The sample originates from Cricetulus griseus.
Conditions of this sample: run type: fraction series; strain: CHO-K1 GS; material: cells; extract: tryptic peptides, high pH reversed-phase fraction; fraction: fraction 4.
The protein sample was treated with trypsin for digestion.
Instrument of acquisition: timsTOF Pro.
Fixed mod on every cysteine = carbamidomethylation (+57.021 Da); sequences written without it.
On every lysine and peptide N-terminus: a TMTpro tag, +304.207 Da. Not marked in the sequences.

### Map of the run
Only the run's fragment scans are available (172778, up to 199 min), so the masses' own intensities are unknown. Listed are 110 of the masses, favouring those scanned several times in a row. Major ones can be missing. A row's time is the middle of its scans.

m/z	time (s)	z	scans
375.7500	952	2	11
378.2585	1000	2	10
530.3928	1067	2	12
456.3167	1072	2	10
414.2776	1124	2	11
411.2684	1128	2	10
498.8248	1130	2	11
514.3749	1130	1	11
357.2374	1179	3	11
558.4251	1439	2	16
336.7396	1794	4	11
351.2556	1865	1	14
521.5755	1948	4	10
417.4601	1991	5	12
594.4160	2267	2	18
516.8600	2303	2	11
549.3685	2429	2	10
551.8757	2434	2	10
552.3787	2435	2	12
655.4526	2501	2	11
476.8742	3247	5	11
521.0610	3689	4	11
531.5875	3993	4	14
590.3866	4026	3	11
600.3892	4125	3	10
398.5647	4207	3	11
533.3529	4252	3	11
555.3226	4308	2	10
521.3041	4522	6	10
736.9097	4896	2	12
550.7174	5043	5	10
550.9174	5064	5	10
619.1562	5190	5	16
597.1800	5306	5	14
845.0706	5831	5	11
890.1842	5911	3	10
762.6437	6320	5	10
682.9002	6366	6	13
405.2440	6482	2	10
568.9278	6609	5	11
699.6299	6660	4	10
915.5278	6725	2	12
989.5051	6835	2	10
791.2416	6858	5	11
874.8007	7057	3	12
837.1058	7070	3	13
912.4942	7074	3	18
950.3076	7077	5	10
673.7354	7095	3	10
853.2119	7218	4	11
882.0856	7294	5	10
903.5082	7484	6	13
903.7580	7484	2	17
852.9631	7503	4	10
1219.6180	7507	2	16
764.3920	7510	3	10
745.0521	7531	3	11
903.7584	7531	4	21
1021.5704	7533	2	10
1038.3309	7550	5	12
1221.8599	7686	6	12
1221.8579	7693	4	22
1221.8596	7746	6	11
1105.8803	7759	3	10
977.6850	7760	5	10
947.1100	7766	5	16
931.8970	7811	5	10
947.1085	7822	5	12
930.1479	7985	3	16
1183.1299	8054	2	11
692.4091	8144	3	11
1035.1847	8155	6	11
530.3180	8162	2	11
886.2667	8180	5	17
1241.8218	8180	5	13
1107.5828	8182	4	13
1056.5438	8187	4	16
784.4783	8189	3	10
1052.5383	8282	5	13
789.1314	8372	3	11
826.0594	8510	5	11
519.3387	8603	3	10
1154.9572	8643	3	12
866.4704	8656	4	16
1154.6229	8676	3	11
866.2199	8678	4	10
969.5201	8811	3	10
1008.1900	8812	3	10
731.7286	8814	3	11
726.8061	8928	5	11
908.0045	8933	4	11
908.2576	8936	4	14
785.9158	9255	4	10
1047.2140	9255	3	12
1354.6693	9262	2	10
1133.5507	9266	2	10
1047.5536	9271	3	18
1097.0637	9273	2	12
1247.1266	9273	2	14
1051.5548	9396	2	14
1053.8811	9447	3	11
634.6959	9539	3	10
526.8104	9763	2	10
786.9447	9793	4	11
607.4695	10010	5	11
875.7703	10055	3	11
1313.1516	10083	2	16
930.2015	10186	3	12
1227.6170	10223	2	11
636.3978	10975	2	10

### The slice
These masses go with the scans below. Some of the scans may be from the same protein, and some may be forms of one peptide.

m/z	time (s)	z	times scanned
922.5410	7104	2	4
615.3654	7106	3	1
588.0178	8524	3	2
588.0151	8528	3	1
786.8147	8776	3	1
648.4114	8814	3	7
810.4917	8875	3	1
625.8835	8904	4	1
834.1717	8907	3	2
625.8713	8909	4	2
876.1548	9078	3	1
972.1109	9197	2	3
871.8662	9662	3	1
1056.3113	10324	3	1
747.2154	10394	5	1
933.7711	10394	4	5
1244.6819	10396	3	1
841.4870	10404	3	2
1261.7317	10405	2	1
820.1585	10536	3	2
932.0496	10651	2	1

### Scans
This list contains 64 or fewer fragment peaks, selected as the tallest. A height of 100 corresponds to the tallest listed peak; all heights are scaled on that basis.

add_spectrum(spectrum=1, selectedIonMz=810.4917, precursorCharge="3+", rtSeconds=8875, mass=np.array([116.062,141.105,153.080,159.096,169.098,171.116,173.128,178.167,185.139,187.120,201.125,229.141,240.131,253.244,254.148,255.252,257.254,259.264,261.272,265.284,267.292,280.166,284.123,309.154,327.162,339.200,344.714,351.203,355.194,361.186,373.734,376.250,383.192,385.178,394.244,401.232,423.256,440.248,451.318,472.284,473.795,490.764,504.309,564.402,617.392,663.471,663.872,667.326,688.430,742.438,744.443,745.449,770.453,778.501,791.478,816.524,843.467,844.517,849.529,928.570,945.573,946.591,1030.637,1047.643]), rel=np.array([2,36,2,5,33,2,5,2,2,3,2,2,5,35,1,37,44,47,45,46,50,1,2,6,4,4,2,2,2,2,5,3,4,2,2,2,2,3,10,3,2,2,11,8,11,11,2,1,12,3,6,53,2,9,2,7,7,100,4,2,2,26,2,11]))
Ions assigned:
ion	m/z
PAA internal	240.131
GVP internal	254.148
PAD internal	284.123
VPAA internal	339.200
b_1	376.250
PADV internal	383.192
PAASL internal	440.248
y_1	451.318
y_6^2	473.795
b_3	504.309
y_2	564.402
b_4	617.392
y_3	663.471
b_5	688.430
b_6	745.449
y_4	778.501
a_7	816.524
b_7	844.517
y_5	849.529
y_6-H2O	928.570
y_6	946.591
y_7	1047.643
Matches:
1) AGAIAGVPAASLVTPADVIK (confident)

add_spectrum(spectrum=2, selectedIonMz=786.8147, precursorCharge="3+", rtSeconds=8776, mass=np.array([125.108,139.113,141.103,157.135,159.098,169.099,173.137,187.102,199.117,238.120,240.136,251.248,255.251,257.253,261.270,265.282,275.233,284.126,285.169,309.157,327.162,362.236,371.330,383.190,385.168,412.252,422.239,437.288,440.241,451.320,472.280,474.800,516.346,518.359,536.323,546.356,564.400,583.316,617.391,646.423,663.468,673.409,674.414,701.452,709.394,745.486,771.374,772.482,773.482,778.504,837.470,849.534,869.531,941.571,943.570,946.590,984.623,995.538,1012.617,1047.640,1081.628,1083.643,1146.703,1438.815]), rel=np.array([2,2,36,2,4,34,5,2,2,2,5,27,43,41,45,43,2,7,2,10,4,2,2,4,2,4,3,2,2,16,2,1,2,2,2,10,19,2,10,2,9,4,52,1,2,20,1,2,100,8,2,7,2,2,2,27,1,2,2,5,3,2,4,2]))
Against scan 1, the neutral mass is about 71.03 Da lighter. Recurring here: scan 1's y_1, y_2, y_3, y_4, y_5, y_6 and y_7. Shifted by that mass: that scan's b_4 to 546.356 (b_3 here), b_5 to 617.391 (b_4 here), b_6 to 674.414 (b_5 here), b_7 to 773.482 (b_6 here).
Ions assigned:
ion	m/z
PAA internal	240.136
PAD internal	284.126
b_1	362.236
PADV internal	383.190
TPAD internal	385.168
y_1	451.320
a_3	518.359
b_3	546.356
y_2	564.400
b_4	617.391
a_5	646.423
y_3	663.468
b_5	674.414
a_6	745.486
b_6	773.482
y_4	778.504
y_5	849.534
b_8	941.571
y_6	946.590
b_9	1012.617
y_7	1047.640
b_10-H2O	1081.628
y_8	1146.703
Matches:
1) GAIAGVPAASLVTPADVIK (confident)

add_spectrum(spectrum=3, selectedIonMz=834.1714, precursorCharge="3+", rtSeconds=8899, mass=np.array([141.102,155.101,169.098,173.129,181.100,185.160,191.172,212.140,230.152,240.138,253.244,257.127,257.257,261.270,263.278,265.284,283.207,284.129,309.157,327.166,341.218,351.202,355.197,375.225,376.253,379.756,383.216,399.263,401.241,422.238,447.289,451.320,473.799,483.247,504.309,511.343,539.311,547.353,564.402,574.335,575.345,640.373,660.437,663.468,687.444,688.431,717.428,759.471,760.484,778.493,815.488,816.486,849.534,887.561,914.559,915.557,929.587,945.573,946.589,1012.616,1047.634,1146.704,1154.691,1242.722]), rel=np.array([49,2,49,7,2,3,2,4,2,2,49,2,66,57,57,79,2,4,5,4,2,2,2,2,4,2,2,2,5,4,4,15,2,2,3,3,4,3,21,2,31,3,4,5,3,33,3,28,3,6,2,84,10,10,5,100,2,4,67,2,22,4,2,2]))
Relative to scan 1, the neutral mass is about 71.04 Da heavier. Recurring here: scan 1's y_1, y_2, y_3, y_4, y_5, y_6, y_6^2 and y_7. Shifted by that mass: scan 1's b_3 to 575.345 (b_4 here), b_4 to 688.431 (b_5 here), b_5 to 759.471 (b_6 here), b_6 to 816.486 (b_7 here), b_7 to 915.557 (b_8 here).
Ions assigned:
ion	m/z
PA-CO internal	141.102
PA internal	169.098
PAAS internal	327.166
IAGV internal	341.218
b_1	376.253
SLVT internal	401.241
b_2	447.289
y_1	451.320
y_6^2	473.799
b_3	504.309
a_4	547.353
y_2	564.402
b_4	575.345
a_5	660.437
y_3	663.468
b_5	688.431
b_6	759.471
y_4-H2O	760.484
y_4	778.493
b_7	816.486
y_5	849.534
a_8	887.561
b_8	915.557
y_6	946.589
b_9	1012.616
y_7	1047.634
y_8	1146.704
b_11	1154.691
Matches:
1) AAGAIAGVPAASLVTPADVIK (confident)

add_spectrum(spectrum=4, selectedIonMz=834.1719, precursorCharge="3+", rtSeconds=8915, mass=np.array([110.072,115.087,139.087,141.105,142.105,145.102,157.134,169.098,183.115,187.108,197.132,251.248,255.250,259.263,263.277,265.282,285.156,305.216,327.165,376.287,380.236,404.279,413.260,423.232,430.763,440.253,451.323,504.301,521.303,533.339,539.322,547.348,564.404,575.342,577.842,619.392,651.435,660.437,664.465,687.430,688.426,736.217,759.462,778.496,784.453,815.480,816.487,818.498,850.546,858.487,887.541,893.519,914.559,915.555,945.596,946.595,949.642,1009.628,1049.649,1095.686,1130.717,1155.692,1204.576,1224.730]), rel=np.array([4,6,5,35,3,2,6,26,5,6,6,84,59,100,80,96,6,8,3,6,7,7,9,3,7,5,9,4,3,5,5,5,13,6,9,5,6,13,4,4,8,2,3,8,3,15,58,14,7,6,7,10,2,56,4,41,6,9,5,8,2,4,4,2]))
Same precursor as scan 3 and at about the same time. Shared peaks include scan 3's b_5, b_6, b_7, b_8, y_1, y_2, y_4 and y_6.
Ions assigned:
ion	m/z
whole tag	305.216
PAAS internal	327.165
y_1	451.323
b_3	504.301
a_4	547.348
y_2	564.404
b_4	575.342
a_5	660.437
b_5	688.426
b_6	759.462
y_4	778.496
b_7	816.487
b_8	915.555
y_6	946.595
Matches:
1) AAGAIAGVPAASLVTPADVIK (confident)

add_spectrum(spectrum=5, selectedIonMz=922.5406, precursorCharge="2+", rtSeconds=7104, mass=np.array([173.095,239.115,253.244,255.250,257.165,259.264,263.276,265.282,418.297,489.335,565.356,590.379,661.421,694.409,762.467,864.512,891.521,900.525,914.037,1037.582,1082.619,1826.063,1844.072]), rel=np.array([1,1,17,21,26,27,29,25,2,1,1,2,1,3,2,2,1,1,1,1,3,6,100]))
Ions assigned:
ion	m/z
b_1	418.297
b_2	489.335
y_2	565.356
b_3	590.379
b_4	661.421
y_3	694.409
b_5	762.467
y_5	864.512
b_6-H2O	891.521
precursor-NH3^2	914.037
b_8	1037.582
y_7	1082.619
precursor	1844.072
Matches:
1) LATATFAGIENK (fairly confident)

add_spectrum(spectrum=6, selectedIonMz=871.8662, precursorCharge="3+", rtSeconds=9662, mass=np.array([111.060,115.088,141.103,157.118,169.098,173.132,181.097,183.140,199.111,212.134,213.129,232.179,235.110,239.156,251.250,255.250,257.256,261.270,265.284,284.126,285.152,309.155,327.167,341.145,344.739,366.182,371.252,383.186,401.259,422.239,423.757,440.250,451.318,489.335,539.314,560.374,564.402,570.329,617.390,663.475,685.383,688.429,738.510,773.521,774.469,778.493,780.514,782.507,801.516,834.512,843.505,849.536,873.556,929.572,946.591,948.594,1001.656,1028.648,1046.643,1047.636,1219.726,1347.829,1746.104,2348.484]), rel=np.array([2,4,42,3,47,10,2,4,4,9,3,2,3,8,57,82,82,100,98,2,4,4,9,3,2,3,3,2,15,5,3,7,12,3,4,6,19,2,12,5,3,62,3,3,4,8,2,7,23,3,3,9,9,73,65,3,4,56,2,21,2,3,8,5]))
Compared with scan 4, the neutral mass is about 113.08 Da heavier. The peaks in common include that scan's y_1, y_2, y_4 and y_6. Shifted by that mass: that scan's b_3 to 617.390 (b_4 here), b_4 to 688.429 (b_5 here), b_5 to 801.516 (b_6 here), b_7 to 929.572 (b_8 here), b_8 to 1028.648 (b_9 here).
Ions assigned:
ion	m/z
PAD internal	284.126
PAAS internal	327.167
PAASL internal	440.250
y_1	451.318
b_2	489.335
PAASLV internal	539.314
b_3	560.374
y_2	564.402
b_4	617.390
y_3	663.475
b_5	688.429
a_6	773.521
y_4	778.493
b_6	801.516
y_14-NH3^2	834.512
y_5	849.536
b_8	929.572
y_6	946.591
b_9	1028.648
y_7	1047.636
Matches:
1) LAAGAIAGVPAASLVTPADVIK (confident)

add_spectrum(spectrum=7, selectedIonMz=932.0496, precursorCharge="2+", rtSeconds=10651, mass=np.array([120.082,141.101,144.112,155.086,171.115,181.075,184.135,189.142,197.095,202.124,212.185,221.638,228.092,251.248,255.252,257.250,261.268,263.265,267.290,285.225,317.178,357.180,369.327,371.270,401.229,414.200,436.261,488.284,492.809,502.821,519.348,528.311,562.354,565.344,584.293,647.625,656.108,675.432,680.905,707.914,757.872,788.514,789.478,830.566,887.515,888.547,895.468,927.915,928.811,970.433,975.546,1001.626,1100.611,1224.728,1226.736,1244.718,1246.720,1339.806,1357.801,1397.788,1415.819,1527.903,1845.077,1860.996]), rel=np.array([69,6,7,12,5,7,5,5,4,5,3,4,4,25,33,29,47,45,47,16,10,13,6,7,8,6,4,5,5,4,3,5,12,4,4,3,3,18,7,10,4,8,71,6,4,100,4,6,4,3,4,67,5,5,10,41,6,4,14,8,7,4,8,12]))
Ions assigned:
ion	m/z
immonium F	120.082
QDLG internal	414.200
b_3	562.354
b_4	675.432
b_5	789.478
b_6	888.547
y_9	975.546
b_7	1001.626
b_9	1244.718
b_10-H2O	1339.806
b_10	1357.801
b_11-NH3	1397.788
b_12	1527.903
Matches:
1) VSALNVLQDLGLFGL (confident)

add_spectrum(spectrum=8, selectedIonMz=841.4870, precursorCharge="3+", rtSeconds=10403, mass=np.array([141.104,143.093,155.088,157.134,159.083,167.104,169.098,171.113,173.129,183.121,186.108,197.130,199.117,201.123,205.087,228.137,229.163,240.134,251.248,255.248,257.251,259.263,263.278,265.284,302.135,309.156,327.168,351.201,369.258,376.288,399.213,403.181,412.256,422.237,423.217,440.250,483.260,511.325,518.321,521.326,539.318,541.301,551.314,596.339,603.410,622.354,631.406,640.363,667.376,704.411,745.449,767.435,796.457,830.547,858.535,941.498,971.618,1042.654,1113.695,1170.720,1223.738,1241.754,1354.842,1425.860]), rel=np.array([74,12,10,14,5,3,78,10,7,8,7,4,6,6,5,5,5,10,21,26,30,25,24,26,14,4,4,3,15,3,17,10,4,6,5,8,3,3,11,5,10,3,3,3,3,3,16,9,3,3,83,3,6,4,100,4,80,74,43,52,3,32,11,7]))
Ions assigned:
ion	m/z
PA internal	169.098
GI internal	171.113
SL-CO internal	173.129
VP internal	197.130
SL internal	201.123
PAA internal	240.134
y_3	302.135
PAAS internal	327.168
a_1	376.288
y_4	403.181
NLLA internal	412.256
PAASL internal	440.250
b_3	518.321
PAASLV internal	539.318
a_4	603.410
b_4	631.406
b_5	745.449
b_6	858.535
y_10	941.498
b_7	971.618
b_8	1042.654
b_9	1113.695
b_10	1170.720
b_11-H2O	1223.738
b_11	1241.754
b_12	1354.842
b_13	1425.860
Matches:
1) VGGINLLAAGAIAGVPAASLVTPAD (confident)

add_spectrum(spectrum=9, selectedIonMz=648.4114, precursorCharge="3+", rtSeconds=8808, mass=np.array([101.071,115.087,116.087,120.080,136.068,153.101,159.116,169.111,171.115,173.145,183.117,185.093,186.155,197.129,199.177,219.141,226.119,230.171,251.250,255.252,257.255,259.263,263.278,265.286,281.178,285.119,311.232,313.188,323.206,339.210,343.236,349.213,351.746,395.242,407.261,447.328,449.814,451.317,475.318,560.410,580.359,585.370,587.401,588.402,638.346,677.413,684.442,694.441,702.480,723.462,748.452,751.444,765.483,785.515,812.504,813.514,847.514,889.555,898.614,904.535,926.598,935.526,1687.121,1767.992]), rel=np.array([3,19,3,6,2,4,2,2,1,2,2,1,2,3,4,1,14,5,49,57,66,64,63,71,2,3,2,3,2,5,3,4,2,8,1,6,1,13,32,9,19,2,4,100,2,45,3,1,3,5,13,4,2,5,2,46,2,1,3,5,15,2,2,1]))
Ions assigned:
ion	m/z
immonium Q	101.071
y_3^2	339.210
a_2	447.328
y_1	451.317
b_2	475.318
a_3	560.410
y_2	580.359
b_3	588.402
y_3	677.413
y_4	748.452
a_5	785.515
b_5	813.514
y_5	847.514
y_6	904.535
b_6	926.598
Matches:
1) GLIPQLIGVAPEK (tentative)
2) GLLPQLLGVAPEK (doubtful)
Mass alone cannot separate the I and L versions.

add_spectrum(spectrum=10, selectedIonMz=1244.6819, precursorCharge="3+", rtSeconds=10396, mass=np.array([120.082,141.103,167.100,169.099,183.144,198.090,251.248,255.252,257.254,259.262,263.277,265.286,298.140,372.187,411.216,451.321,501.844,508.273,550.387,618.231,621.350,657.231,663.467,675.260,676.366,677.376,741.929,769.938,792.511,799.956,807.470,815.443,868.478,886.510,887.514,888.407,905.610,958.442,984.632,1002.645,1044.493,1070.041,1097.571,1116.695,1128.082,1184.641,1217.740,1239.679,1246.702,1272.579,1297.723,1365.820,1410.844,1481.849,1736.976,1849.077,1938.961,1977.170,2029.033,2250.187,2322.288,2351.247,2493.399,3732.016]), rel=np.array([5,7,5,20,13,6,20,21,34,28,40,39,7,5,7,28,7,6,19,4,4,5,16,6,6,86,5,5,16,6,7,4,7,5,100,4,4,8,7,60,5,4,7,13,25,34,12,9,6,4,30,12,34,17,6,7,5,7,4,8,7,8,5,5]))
Ions assigned:
ion	m/z
immonium F	120.082
PAE internal	298.140
GSQV internal	372.187
y_1	451.321
PLPAE internal	508.273
y_2	550.387
y_3	663.467
b_4	677.376
y_4	792.511
b_6	887.514
y_5	905.610
y_6-H2O	984.632
y_6	1002.645
y_7	1116.695
b_9	1184.641
y_8	1217.740
b_10	1297.723
b_11	1410.844
b_12	1481.849
y_14	1849.077
y_16	1977.170
y_20	2322.288
b_22-NH3	2351.247
Matches:
1) DGSIPLPAEILAGGCAGGSQVIFTNPLEIVK (confident)

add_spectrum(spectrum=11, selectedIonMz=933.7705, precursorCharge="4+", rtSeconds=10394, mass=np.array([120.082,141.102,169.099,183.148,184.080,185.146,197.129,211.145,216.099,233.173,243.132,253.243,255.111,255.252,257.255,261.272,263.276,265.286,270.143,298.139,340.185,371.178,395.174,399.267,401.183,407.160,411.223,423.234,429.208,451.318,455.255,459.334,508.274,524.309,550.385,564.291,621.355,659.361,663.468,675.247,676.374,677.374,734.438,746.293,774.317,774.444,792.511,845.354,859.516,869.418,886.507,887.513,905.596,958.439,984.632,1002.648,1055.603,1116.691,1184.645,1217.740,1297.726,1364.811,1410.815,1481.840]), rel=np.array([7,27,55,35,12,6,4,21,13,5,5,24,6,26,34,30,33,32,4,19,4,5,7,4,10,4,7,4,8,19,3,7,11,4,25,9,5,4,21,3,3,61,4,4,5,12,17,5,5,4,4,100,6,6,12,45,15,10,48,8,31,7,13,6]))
Same neutral mass as scan 10, in a different charge state and at about the same time. Shared peaks include scan 10's y_1, y_2, y_3, y_4, y_5, y_6, y_7 and y_8.
Ions assigned:
ion	m/z
immonium F	120.082
IP-CO internal	183.148
IP internal	211.145
SQ internal	216.099
EI internal	243.132
PAE internal	298.139
PLE internal	340.185
LPAE internal	411.223
y_1	451.318
PLPAE internal	508.274
PAEIL internal	524.309
y_2	550.385
b_3	564.291
PLPAEI internal	621.355
b_4-H2O	659.361
y_3	663.468
b_4	677.374
y_4	792.511
a_6	859.516
b_6	887.513
y_5	905.596
y_6-H2O	984.632
y_6	1002.648
b_8	1055.603
y_7	1116.691
b_9	1184.645
y_8	1217.740
b_10	1297.726
y_9	1364.811
b_11	1410.815
b_12	1481.840
Matches:
1) DGSIPLPAEILAGGCAGGSQVIFTNPLEIVK (confident)

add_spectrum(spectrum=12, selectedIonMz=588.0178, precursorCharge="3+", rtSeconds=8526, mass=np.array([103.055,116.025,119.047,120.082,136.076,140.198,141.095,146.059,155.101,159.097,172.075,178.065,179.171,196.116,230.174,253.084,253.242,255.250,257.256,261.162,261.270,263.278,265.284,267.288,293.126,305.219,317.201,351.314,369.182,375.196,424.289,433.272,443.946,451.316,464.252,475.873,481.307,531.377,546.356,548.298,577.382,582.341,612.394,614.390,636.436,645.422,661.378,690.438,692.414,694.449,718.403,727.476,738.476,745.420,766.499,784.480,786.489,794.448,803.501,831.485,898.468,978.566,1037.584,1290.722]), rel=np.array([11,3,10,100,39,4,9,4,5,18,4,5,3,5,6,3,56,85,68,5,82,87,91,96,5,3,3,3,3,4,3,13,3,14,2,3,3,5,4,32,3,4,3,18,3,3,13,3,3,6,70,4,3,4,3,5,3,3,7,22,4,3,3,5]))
Ions assigned:
ion	m/z
immonium F	120.082
immonium Y	136.076
b_1	433.272
y_1	451.316
b_2	548.298
precursor-NH3^3	582.341
y_2	614.390
b_3	661.378
b_4	718.403
y_3	727.476
y_4	784.480
b_5	831.485
b_6	978.566
Matches:
1) QDLGLFGLYK (confident)

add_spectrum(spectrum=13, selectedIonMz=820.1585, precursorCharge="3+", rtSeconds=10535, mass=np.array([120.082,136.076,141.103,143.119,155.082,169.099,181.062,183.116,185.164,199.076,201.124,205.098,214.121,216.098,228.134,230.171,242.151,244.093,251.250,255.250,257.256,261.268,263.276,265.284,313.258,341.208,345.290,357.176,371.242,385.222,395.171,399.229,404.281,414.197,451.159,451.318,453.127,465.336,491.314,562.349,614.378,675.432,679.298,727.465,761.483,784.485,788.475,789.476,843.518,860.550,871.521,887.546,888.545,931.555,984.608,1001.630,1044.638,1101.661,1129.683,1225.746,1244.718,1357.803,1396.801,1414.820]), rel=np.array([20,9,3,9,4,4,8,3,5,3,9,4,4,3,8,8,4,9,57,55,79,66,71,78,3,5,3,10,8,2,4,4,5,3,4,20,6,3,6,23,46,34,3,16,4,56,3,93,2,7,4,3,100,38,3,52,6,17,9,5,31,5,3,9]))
Relative to scan 7, the neutral mass is about 595.37 Da heavier. Shared peaks include scan 7's b_3, b_4, b_5, b_6, b_7, b_9 and b_10.
Ions assigned:
ion	m/z
immonium F	120.082
immonium Y	136.076
FG internal	205.098
QD-CO internal	216.098
LN internal	228.134
LQ internal	242.151
QD internal	244.093
LQD internal	357.176
b_1	404.281
QDLG internal	414.197
y_1	451.318
b_2	491.314
b_3	562.349
y_2	614.378
b_4	675.432
y_3	727.465
a_5	761.483
y_4	784.485
b_5	789.476
a_6	860.550
b_6-NH3	871.521
b_6	888.545
y_5	931.555
b_7-NH3	984.608
b_7	1001.630
y_6	1044.638
y_7	1101.661
b_8	1129.683
b_9	1244.718
b_10	1357.803
b_11-H2O	1396.801
b_11	1414.820
Matches:
1) VSALNVLQDLGLFGLYK (confident)

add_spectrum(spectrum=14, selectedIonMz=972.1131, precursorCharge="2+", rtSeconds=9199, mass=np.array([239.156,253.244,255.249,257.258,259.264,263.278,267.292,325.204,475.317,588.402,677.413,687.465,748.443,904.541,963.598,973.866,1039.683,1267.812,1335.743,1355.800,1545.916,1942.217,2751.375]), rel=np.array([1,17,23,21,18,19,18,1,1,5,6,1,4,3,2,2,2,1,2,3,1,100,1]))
Ions assigned:
ion	m/z
b_2	475.317
b_3	588.402
y_3	677.413
y_4	748.443
y_6	904.541
precursor-NH3^2	963.598
b_7	1039.683
y_10	1355.800
Matches:
1) GLIPQLIGVAPEK (tentative)
2) GLLPQLLGVAPEK (doubtful)
Mass alone cannot separate the I and L versions.

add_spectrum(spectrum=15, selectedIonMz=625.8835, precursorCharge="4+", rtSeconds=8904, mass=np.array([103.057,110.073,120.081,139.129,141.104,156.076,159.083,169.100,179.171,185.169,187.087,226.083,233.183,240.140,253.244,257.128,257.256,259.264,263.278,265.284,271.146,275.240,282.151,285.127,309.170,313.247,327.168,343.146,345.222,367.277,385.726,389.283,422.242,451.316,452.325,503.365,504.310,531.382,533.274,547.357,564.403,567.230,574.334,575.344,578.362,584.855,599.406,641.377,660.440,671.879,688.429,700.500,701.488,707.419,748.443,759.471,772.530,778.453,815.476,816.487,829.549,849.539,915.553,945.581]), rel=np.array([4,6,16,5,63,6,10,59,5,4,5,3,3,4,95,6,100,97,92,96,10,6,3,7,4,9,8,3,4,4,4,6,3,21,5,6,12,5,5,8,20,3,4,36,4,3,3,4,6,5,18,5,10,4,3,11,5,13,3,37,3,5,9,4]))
The same neutral mass as scan 4, at another charge and at about the same time. Shared peaks include scan 4's b_3, b_4, b_5, b_6, b_7, b_8, y_1 and y_2.
Ions assigned:
ion	m/z
y_1	451.316
b_3	504.310
y_2	564.403
b_4	575.344
b_5	688.429
b_6	759.471
b_7	816.487
y_5	849.539
b_8	915.553
Matches:
1) AAGAIAGVPAASLVTPADVIK (fairly confident)

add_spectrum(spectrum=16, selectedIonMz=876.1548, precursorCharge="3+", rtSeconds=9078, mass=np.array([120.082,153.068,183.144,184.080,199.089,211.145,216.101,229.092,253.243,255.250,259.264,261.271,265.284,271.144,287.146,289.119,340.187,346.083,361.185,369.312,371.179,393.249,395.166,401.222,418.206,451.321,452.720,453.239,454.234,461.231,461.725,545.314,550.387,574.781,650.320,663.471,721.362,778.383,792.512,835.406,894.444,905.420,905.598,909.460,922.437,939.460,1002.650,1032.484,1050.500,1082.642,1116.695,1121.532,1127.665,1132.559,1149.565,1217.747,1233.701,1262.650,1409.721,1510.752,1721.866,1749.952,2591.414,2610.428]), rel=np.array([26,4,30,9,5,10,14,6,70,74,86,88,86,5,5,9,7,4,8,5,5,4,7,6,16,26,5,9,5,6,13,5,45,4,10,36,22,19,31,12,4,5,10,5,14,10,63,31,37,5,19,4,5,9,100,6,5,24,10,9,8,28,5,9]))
Compared with scan 10, this peptide measures about 1105.58 Da lighter. The peaks in common include scan 10's y_1, y_2, y_3, y_4, y_5, y_6, y_7 and y_8.
Ions assigned:
ion	m/z
immonium F	120.082
PL internal	211.145
PLE internal	340.187
y_1	451.321
y_2	550.387
b_4	650.320
y_3	663.471
b_5	721.362
b_6	778.383
y_4	792.512
b_7	835.406
a_8	894.444
y_5	905.598
b_8	922.437
y_6	1002.650
b_9-H2O	1032.484
b_9	1050.500
y_7	1116.695
b_10	1149.565
y_8	1217.747
b_11	1262.650
b_12	1409.721
b_13	1510.752
b_15	1721.866
Matches:
1) AGGCAGGSQVIFTNPLEIVK (confident)

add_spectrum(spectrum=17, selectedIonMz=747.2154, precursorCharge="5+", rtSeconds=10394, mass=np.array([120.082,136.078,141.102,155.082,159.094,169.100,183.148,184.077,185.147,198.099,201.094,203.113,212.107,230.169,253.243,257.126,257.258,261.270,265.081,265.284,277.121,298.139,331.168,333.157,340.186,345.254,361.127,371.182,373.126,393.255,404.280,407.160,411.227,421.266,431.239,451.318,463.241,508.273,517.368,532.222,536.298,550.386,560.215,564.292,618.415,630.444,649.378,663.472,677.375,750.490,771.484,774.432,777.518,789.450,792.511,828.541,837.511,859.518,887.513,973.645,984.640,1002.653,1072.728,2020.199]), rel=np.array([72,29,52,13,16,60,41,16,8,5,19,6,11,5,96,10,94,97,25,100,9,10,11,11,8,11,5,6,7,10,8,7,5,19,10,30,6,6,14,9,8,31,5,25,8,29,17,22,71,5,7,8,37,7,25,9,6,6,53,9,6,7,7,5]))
Same neutral mass as scan 11, in a different charge state and at about the same time. Shared peaks include scan 11's b_3, b_4, b_6, y_1, y_2, y_3, y_4 and y_6.
Ions assigned:
ion	m/z
immonium F	120.082
PAE internal	298.139
PLE internal	340.186
y_1	451.318
PLPAE internal	508.273
a_3	536.298
y_2	550.386
b_3	564.292
a_4	649.378
y_3	663.472
b_4	677.375
b_5	774.432
y_4	792.511
a_6	859.518
b_6	887.513
y_6-H2O	984.640
y_6	1002.653
Matches:
1) DGSIPLPAEILAGGCAGGSQVIFTNPLEIVK (fairly confident)

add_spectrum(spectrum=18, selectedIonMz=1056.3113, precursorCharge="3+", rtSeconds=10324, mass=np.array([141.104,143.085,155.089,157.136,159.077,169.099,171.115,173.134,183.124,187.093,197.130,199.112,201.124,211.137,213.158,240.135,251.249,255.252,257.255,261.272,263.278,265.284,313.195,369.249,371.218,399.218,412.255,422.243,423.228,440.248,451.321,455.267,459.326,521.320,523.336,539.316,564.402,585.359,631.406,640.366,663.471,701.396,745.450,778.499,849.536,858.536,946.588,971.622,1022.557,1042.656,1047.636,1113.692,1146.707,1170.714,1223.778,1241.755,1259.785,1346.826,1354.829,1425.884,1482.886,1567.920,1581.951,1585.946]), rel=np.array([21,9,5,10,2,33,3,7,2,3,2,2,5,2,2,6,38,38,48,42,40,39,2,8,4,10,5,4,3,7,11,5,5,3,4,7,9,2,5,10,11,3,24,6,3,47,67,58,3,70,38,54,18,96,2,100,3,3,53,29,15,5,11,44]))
Against scan 6, this peptide measures about 553.34 Da heavier. The peaks in common include that scan's y_1, y_2, y_3, y_4, y_5, y_6 and y_7. Shifted by that mass: scan 6's b_2 to 1042.656 (b_8 here), b_3 to 1113.692 (b_9 here), b_4 to 1170.714 (b_10 here), b_5 to 1241.755 (b_11 here), b_6 to 1354.829 (b_12 here).
Ions assigned:
ion	m/z
AS internal	159.077
VP internal	197.130
SL internal	201.124
LV internal	213.158
PAA internal	240.135
LLAA internal	369.249
NLLA internal	412.255
PAASL internal	440.248
y_1	451.321
PAASLV internal	539.316
y_2	564.402
b_4	631.406
y_3	663.471
b_5	745.450
y_4	778.499
y_5	849.536
b_6	858.536
y_6	946.588
b_7	971.622
b_8	1042.656
y_7	1047.636
b_9	1113.692
y_8	1146.707
b_10	1170.714
b_11	1241.755
y_9	1259.785
y_10	1346.826
b_12	1354.829
b_13	1425.884
b_14	1482.886
y_13-H2O	1567.920
b_15	1581.951
y_13	1585.946
Matches:
1) VGGINLLAAGAIAGVPAASLVTPADVIK (confident)

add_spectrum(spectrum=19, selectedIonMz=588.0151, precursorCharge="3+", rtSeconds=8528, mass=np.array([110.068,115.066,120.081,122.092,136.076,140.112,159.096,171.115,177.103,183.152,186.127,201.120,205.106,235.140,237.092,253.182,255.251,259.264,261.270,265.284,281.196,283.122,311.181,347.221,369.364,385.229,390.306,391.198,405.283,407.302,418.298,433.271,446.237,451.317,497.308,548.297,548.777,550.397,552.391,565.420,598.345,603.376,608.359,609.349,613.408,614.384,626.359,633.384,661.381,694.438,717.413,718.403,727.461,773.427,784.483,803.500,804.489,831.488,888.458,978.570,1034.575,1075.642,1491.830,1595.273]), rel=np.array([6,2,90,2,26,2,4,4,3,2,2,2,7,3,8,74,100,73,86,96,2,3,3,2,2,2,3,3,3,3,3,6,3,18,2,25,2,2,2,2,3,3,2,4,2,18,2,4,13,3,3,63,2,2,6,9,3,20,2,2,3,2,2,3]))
Same precursor as scan 12 and at about the same time. Recurring here: that scan's b_2, b_3, b_4, b_5, y_1, y_2, y_3 and y_4.
Ions assigned:
ion	m/z
immonium F	120.081
immonium Y	136.076
a_1	405.283
b_1	433.271
y_1	451.317
b_2	548.297
y_2	614.384
a_3	633.384
b_3	661.381
b_4	718.403
y_3	727.461
y_4	784.483
b_5	831.488
Matches:
1) QDLGLFGLYK (confident)

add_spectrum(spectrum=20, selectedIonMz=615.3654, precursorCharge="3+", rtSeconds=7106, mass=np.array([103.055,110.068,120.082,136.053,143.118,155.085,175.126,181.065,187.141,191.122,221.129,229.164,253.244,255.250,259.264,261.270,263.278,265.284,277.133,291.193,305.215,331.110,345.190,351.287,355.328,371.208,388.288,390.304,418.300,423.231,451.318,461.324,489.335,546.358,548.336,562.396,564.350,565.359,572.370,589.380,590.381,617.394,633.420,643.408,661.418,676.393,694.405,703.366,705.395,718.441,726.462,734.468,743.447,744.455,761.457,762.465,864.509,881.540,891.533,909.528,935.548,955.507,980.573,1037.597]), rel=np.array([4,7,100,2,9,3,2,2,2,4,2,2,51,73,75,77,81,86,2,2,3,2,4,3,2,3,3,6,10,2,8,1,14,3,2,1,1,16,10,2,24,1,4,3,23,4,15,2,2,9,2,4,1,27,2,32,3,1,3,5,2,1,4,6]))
The same neutral mass as scan 5, in a different charge state and at about the same time. Shared peaks include scan 5's b_2, b_3, b_4, b_5, b_8, y_2, y_3 and y_5.
Ions assigned:
ion	m/z
immonium F	120.082
whole tag	305.215
a_1	390.304
b_1	418.300
y_1	451.318
b_2	489.335
y_2-NH3	548.336
y_2	565.359
b_3-H2O	572.370
b_3	590.381
a_4	633.420
b_4-H2O	643.408
b_4	661.418
y_3-H2O	676.393
y_3	694.405
a_5	734.468
b_5-H2O	744.455
b_5	762.465
y_5	864.509
a_6	881.540
b_6-H2O	891.533
b_6	909.528
y_6	935.548
b_7	980.573
b_8	1037.597
Matches:
1) LATATFAGIENK (confident)

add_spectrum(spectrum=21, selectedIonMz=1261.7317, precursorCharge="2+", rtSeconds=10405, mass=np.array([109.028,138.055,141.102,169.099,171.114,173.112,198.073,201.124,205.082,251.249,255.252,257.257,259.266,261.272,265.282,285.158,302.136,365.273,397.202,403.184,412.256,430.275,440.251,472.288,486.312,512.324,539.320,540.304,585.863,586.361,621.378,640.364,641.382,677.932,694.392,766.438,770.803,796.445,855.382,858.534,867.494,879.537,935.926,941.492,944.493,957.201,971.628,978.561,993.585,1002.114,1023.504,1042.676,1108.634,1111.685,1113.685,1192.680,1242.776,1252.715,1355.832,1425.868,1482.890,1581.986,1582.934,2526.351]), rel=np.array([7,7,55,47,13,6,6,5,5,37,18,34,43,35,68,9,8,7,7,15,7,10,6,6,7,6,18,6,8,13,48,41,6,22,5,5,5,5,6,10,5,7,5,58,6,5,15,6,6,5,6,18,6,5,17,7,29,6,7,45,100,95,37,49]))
The same neutral mass as scan 8, at another charge and at about the same time. Recurring here: scan 8's b_6, b_7, b_8, b_9, b_13, y_3, y_4 and y_10.
Ions assigned:
ion	m/z
y_2	205.082
GIN internal	285.158
y_3	302.136
y_4	403.184
NLLA internal	412.256
PAASL internal	440.251
PAASLV internal	539.320
b_6	858.534
y_10	941.492
b_7	971.628
b_8	1042.676
b_9	1113.685
precursor-H2O^2	1252.715
b_13	1425.868
b_14	1482.890
b_15	1581.986
Matches:
1) VGGINLLAAGAIAGVPAASLVTPAD (fairly confident)

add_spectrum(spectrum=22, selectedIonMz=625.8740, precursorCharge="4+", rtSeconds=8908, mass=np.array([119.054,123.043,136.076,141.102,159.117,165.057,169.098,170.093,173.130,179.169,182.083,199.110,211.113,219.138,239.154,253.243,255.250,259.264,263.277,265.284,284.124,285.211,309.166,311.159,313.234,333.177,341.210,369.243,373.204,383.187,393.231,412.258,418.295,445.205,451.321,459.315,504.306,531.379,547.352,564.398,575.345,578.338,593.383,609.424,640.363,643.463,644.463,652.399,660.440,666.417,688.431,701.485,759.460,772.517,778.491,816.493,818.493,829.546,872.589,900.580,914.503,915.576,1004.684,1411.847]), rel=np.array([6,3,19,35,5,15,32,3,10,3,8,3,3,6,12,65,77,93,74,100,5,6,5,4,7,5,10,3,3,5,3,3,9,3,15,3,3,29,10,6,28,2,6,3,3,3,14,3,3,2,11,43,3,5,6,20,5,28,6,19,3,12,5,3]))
The same neutral mass as scan 3, in a different charge state and at about the same time. Shared peaks include that scan's b_4, b_5, b_6, b_7, b_8, y_1, y_2 and y_4.
Ions assigned:
ion	m/z
y_1	451.321
b_3	504.306
a_4	547.352
y_2	564.398
b_4	575.345
b_5	688.431
b_6	759.460
y_4	778.491
b_7	816.493
b_8	915.576
Matches:
1) AAGAIAGVPAASLVTPADVIK (leaning)

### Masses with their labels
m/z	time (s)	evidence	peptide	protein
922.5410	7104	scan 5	LATATFAGIENK	Slc25a12
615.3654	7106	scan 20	LATATFAGIENK	Slc25a12
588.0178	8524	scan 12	QDLGLFGLYK	Slc25a12
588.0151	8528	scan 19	QDLGLFGLYK	Slc25a12
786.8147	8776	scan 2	GAIAGVPAASLVTPADVIK	Slc25a12
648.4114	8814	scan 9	GLIPQLIGVAPEK (I or L uncertain)	Slc25a12
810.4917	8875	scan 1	AGAIAGVPAASLVTPADVIK	Slc25a12
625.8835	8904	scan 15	AAGAIAGVPAASLVTPADVIK	Slc25a12
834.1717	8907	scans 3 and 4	AAGAIAGVPAASLVTPADVIK	Slc25a12
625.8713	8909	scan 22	AAGAIAGVPAASLVTPADVIK (uncertain)	Slc25a12, if the peptide is right
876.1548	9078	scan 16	AGGCAGGSQVIFTNPLEIVK	Slc25a12
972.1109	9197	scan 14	GLIPQLIGVAPEK (I or L uncertain)	Slc25a12
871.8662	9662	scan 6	LAAGAIAGVPAASLVTPADVIK	Slc25a12
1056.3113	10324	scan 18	VGGINLLAAGAIAGVPAASLVTPADVIK	Slc25a12
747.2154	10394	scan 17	DGSIPLPAEILAGGCAGGSQVIFTNPLEIVK	Slc25a12
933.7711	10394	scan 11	DGSIPLPAEILAGGCAGGSQVIFTNPLEIVK	Slc25a12
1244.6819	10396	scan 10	DGSIPLPAEILAGGCAGGSQVIFTNPLEIVK	Slc25a12
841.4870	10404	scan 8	VGGINLLAAGAIAGVPAASLVTPAD	Slc25a12
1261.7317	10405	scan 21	VGGINLLAAGAIAGVPAASLVTPAD	Slc25a12
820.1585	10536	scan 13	VSALNVLQDLGLFGLYK	Slc25a12
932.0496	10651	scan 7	VSALNVLQDLGLFGL	Slc25a12

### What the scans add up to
- Scans 1, 2, 3, 4, 5, 6, 7, 8, 9, 10, 11, 12, 13, 14, 15, 16, 17, 18, 19, 20 and 21: 13 peptides of Calcium-binding mitochondrial carrier protein Aralar1 isoform X2 (Slc25a12, A0A8C2LM56). These scans cover residues 391-403, 421-451, 466-482, 516-543 and 641-652 of its 679 residues. Scan 22 may belong here too.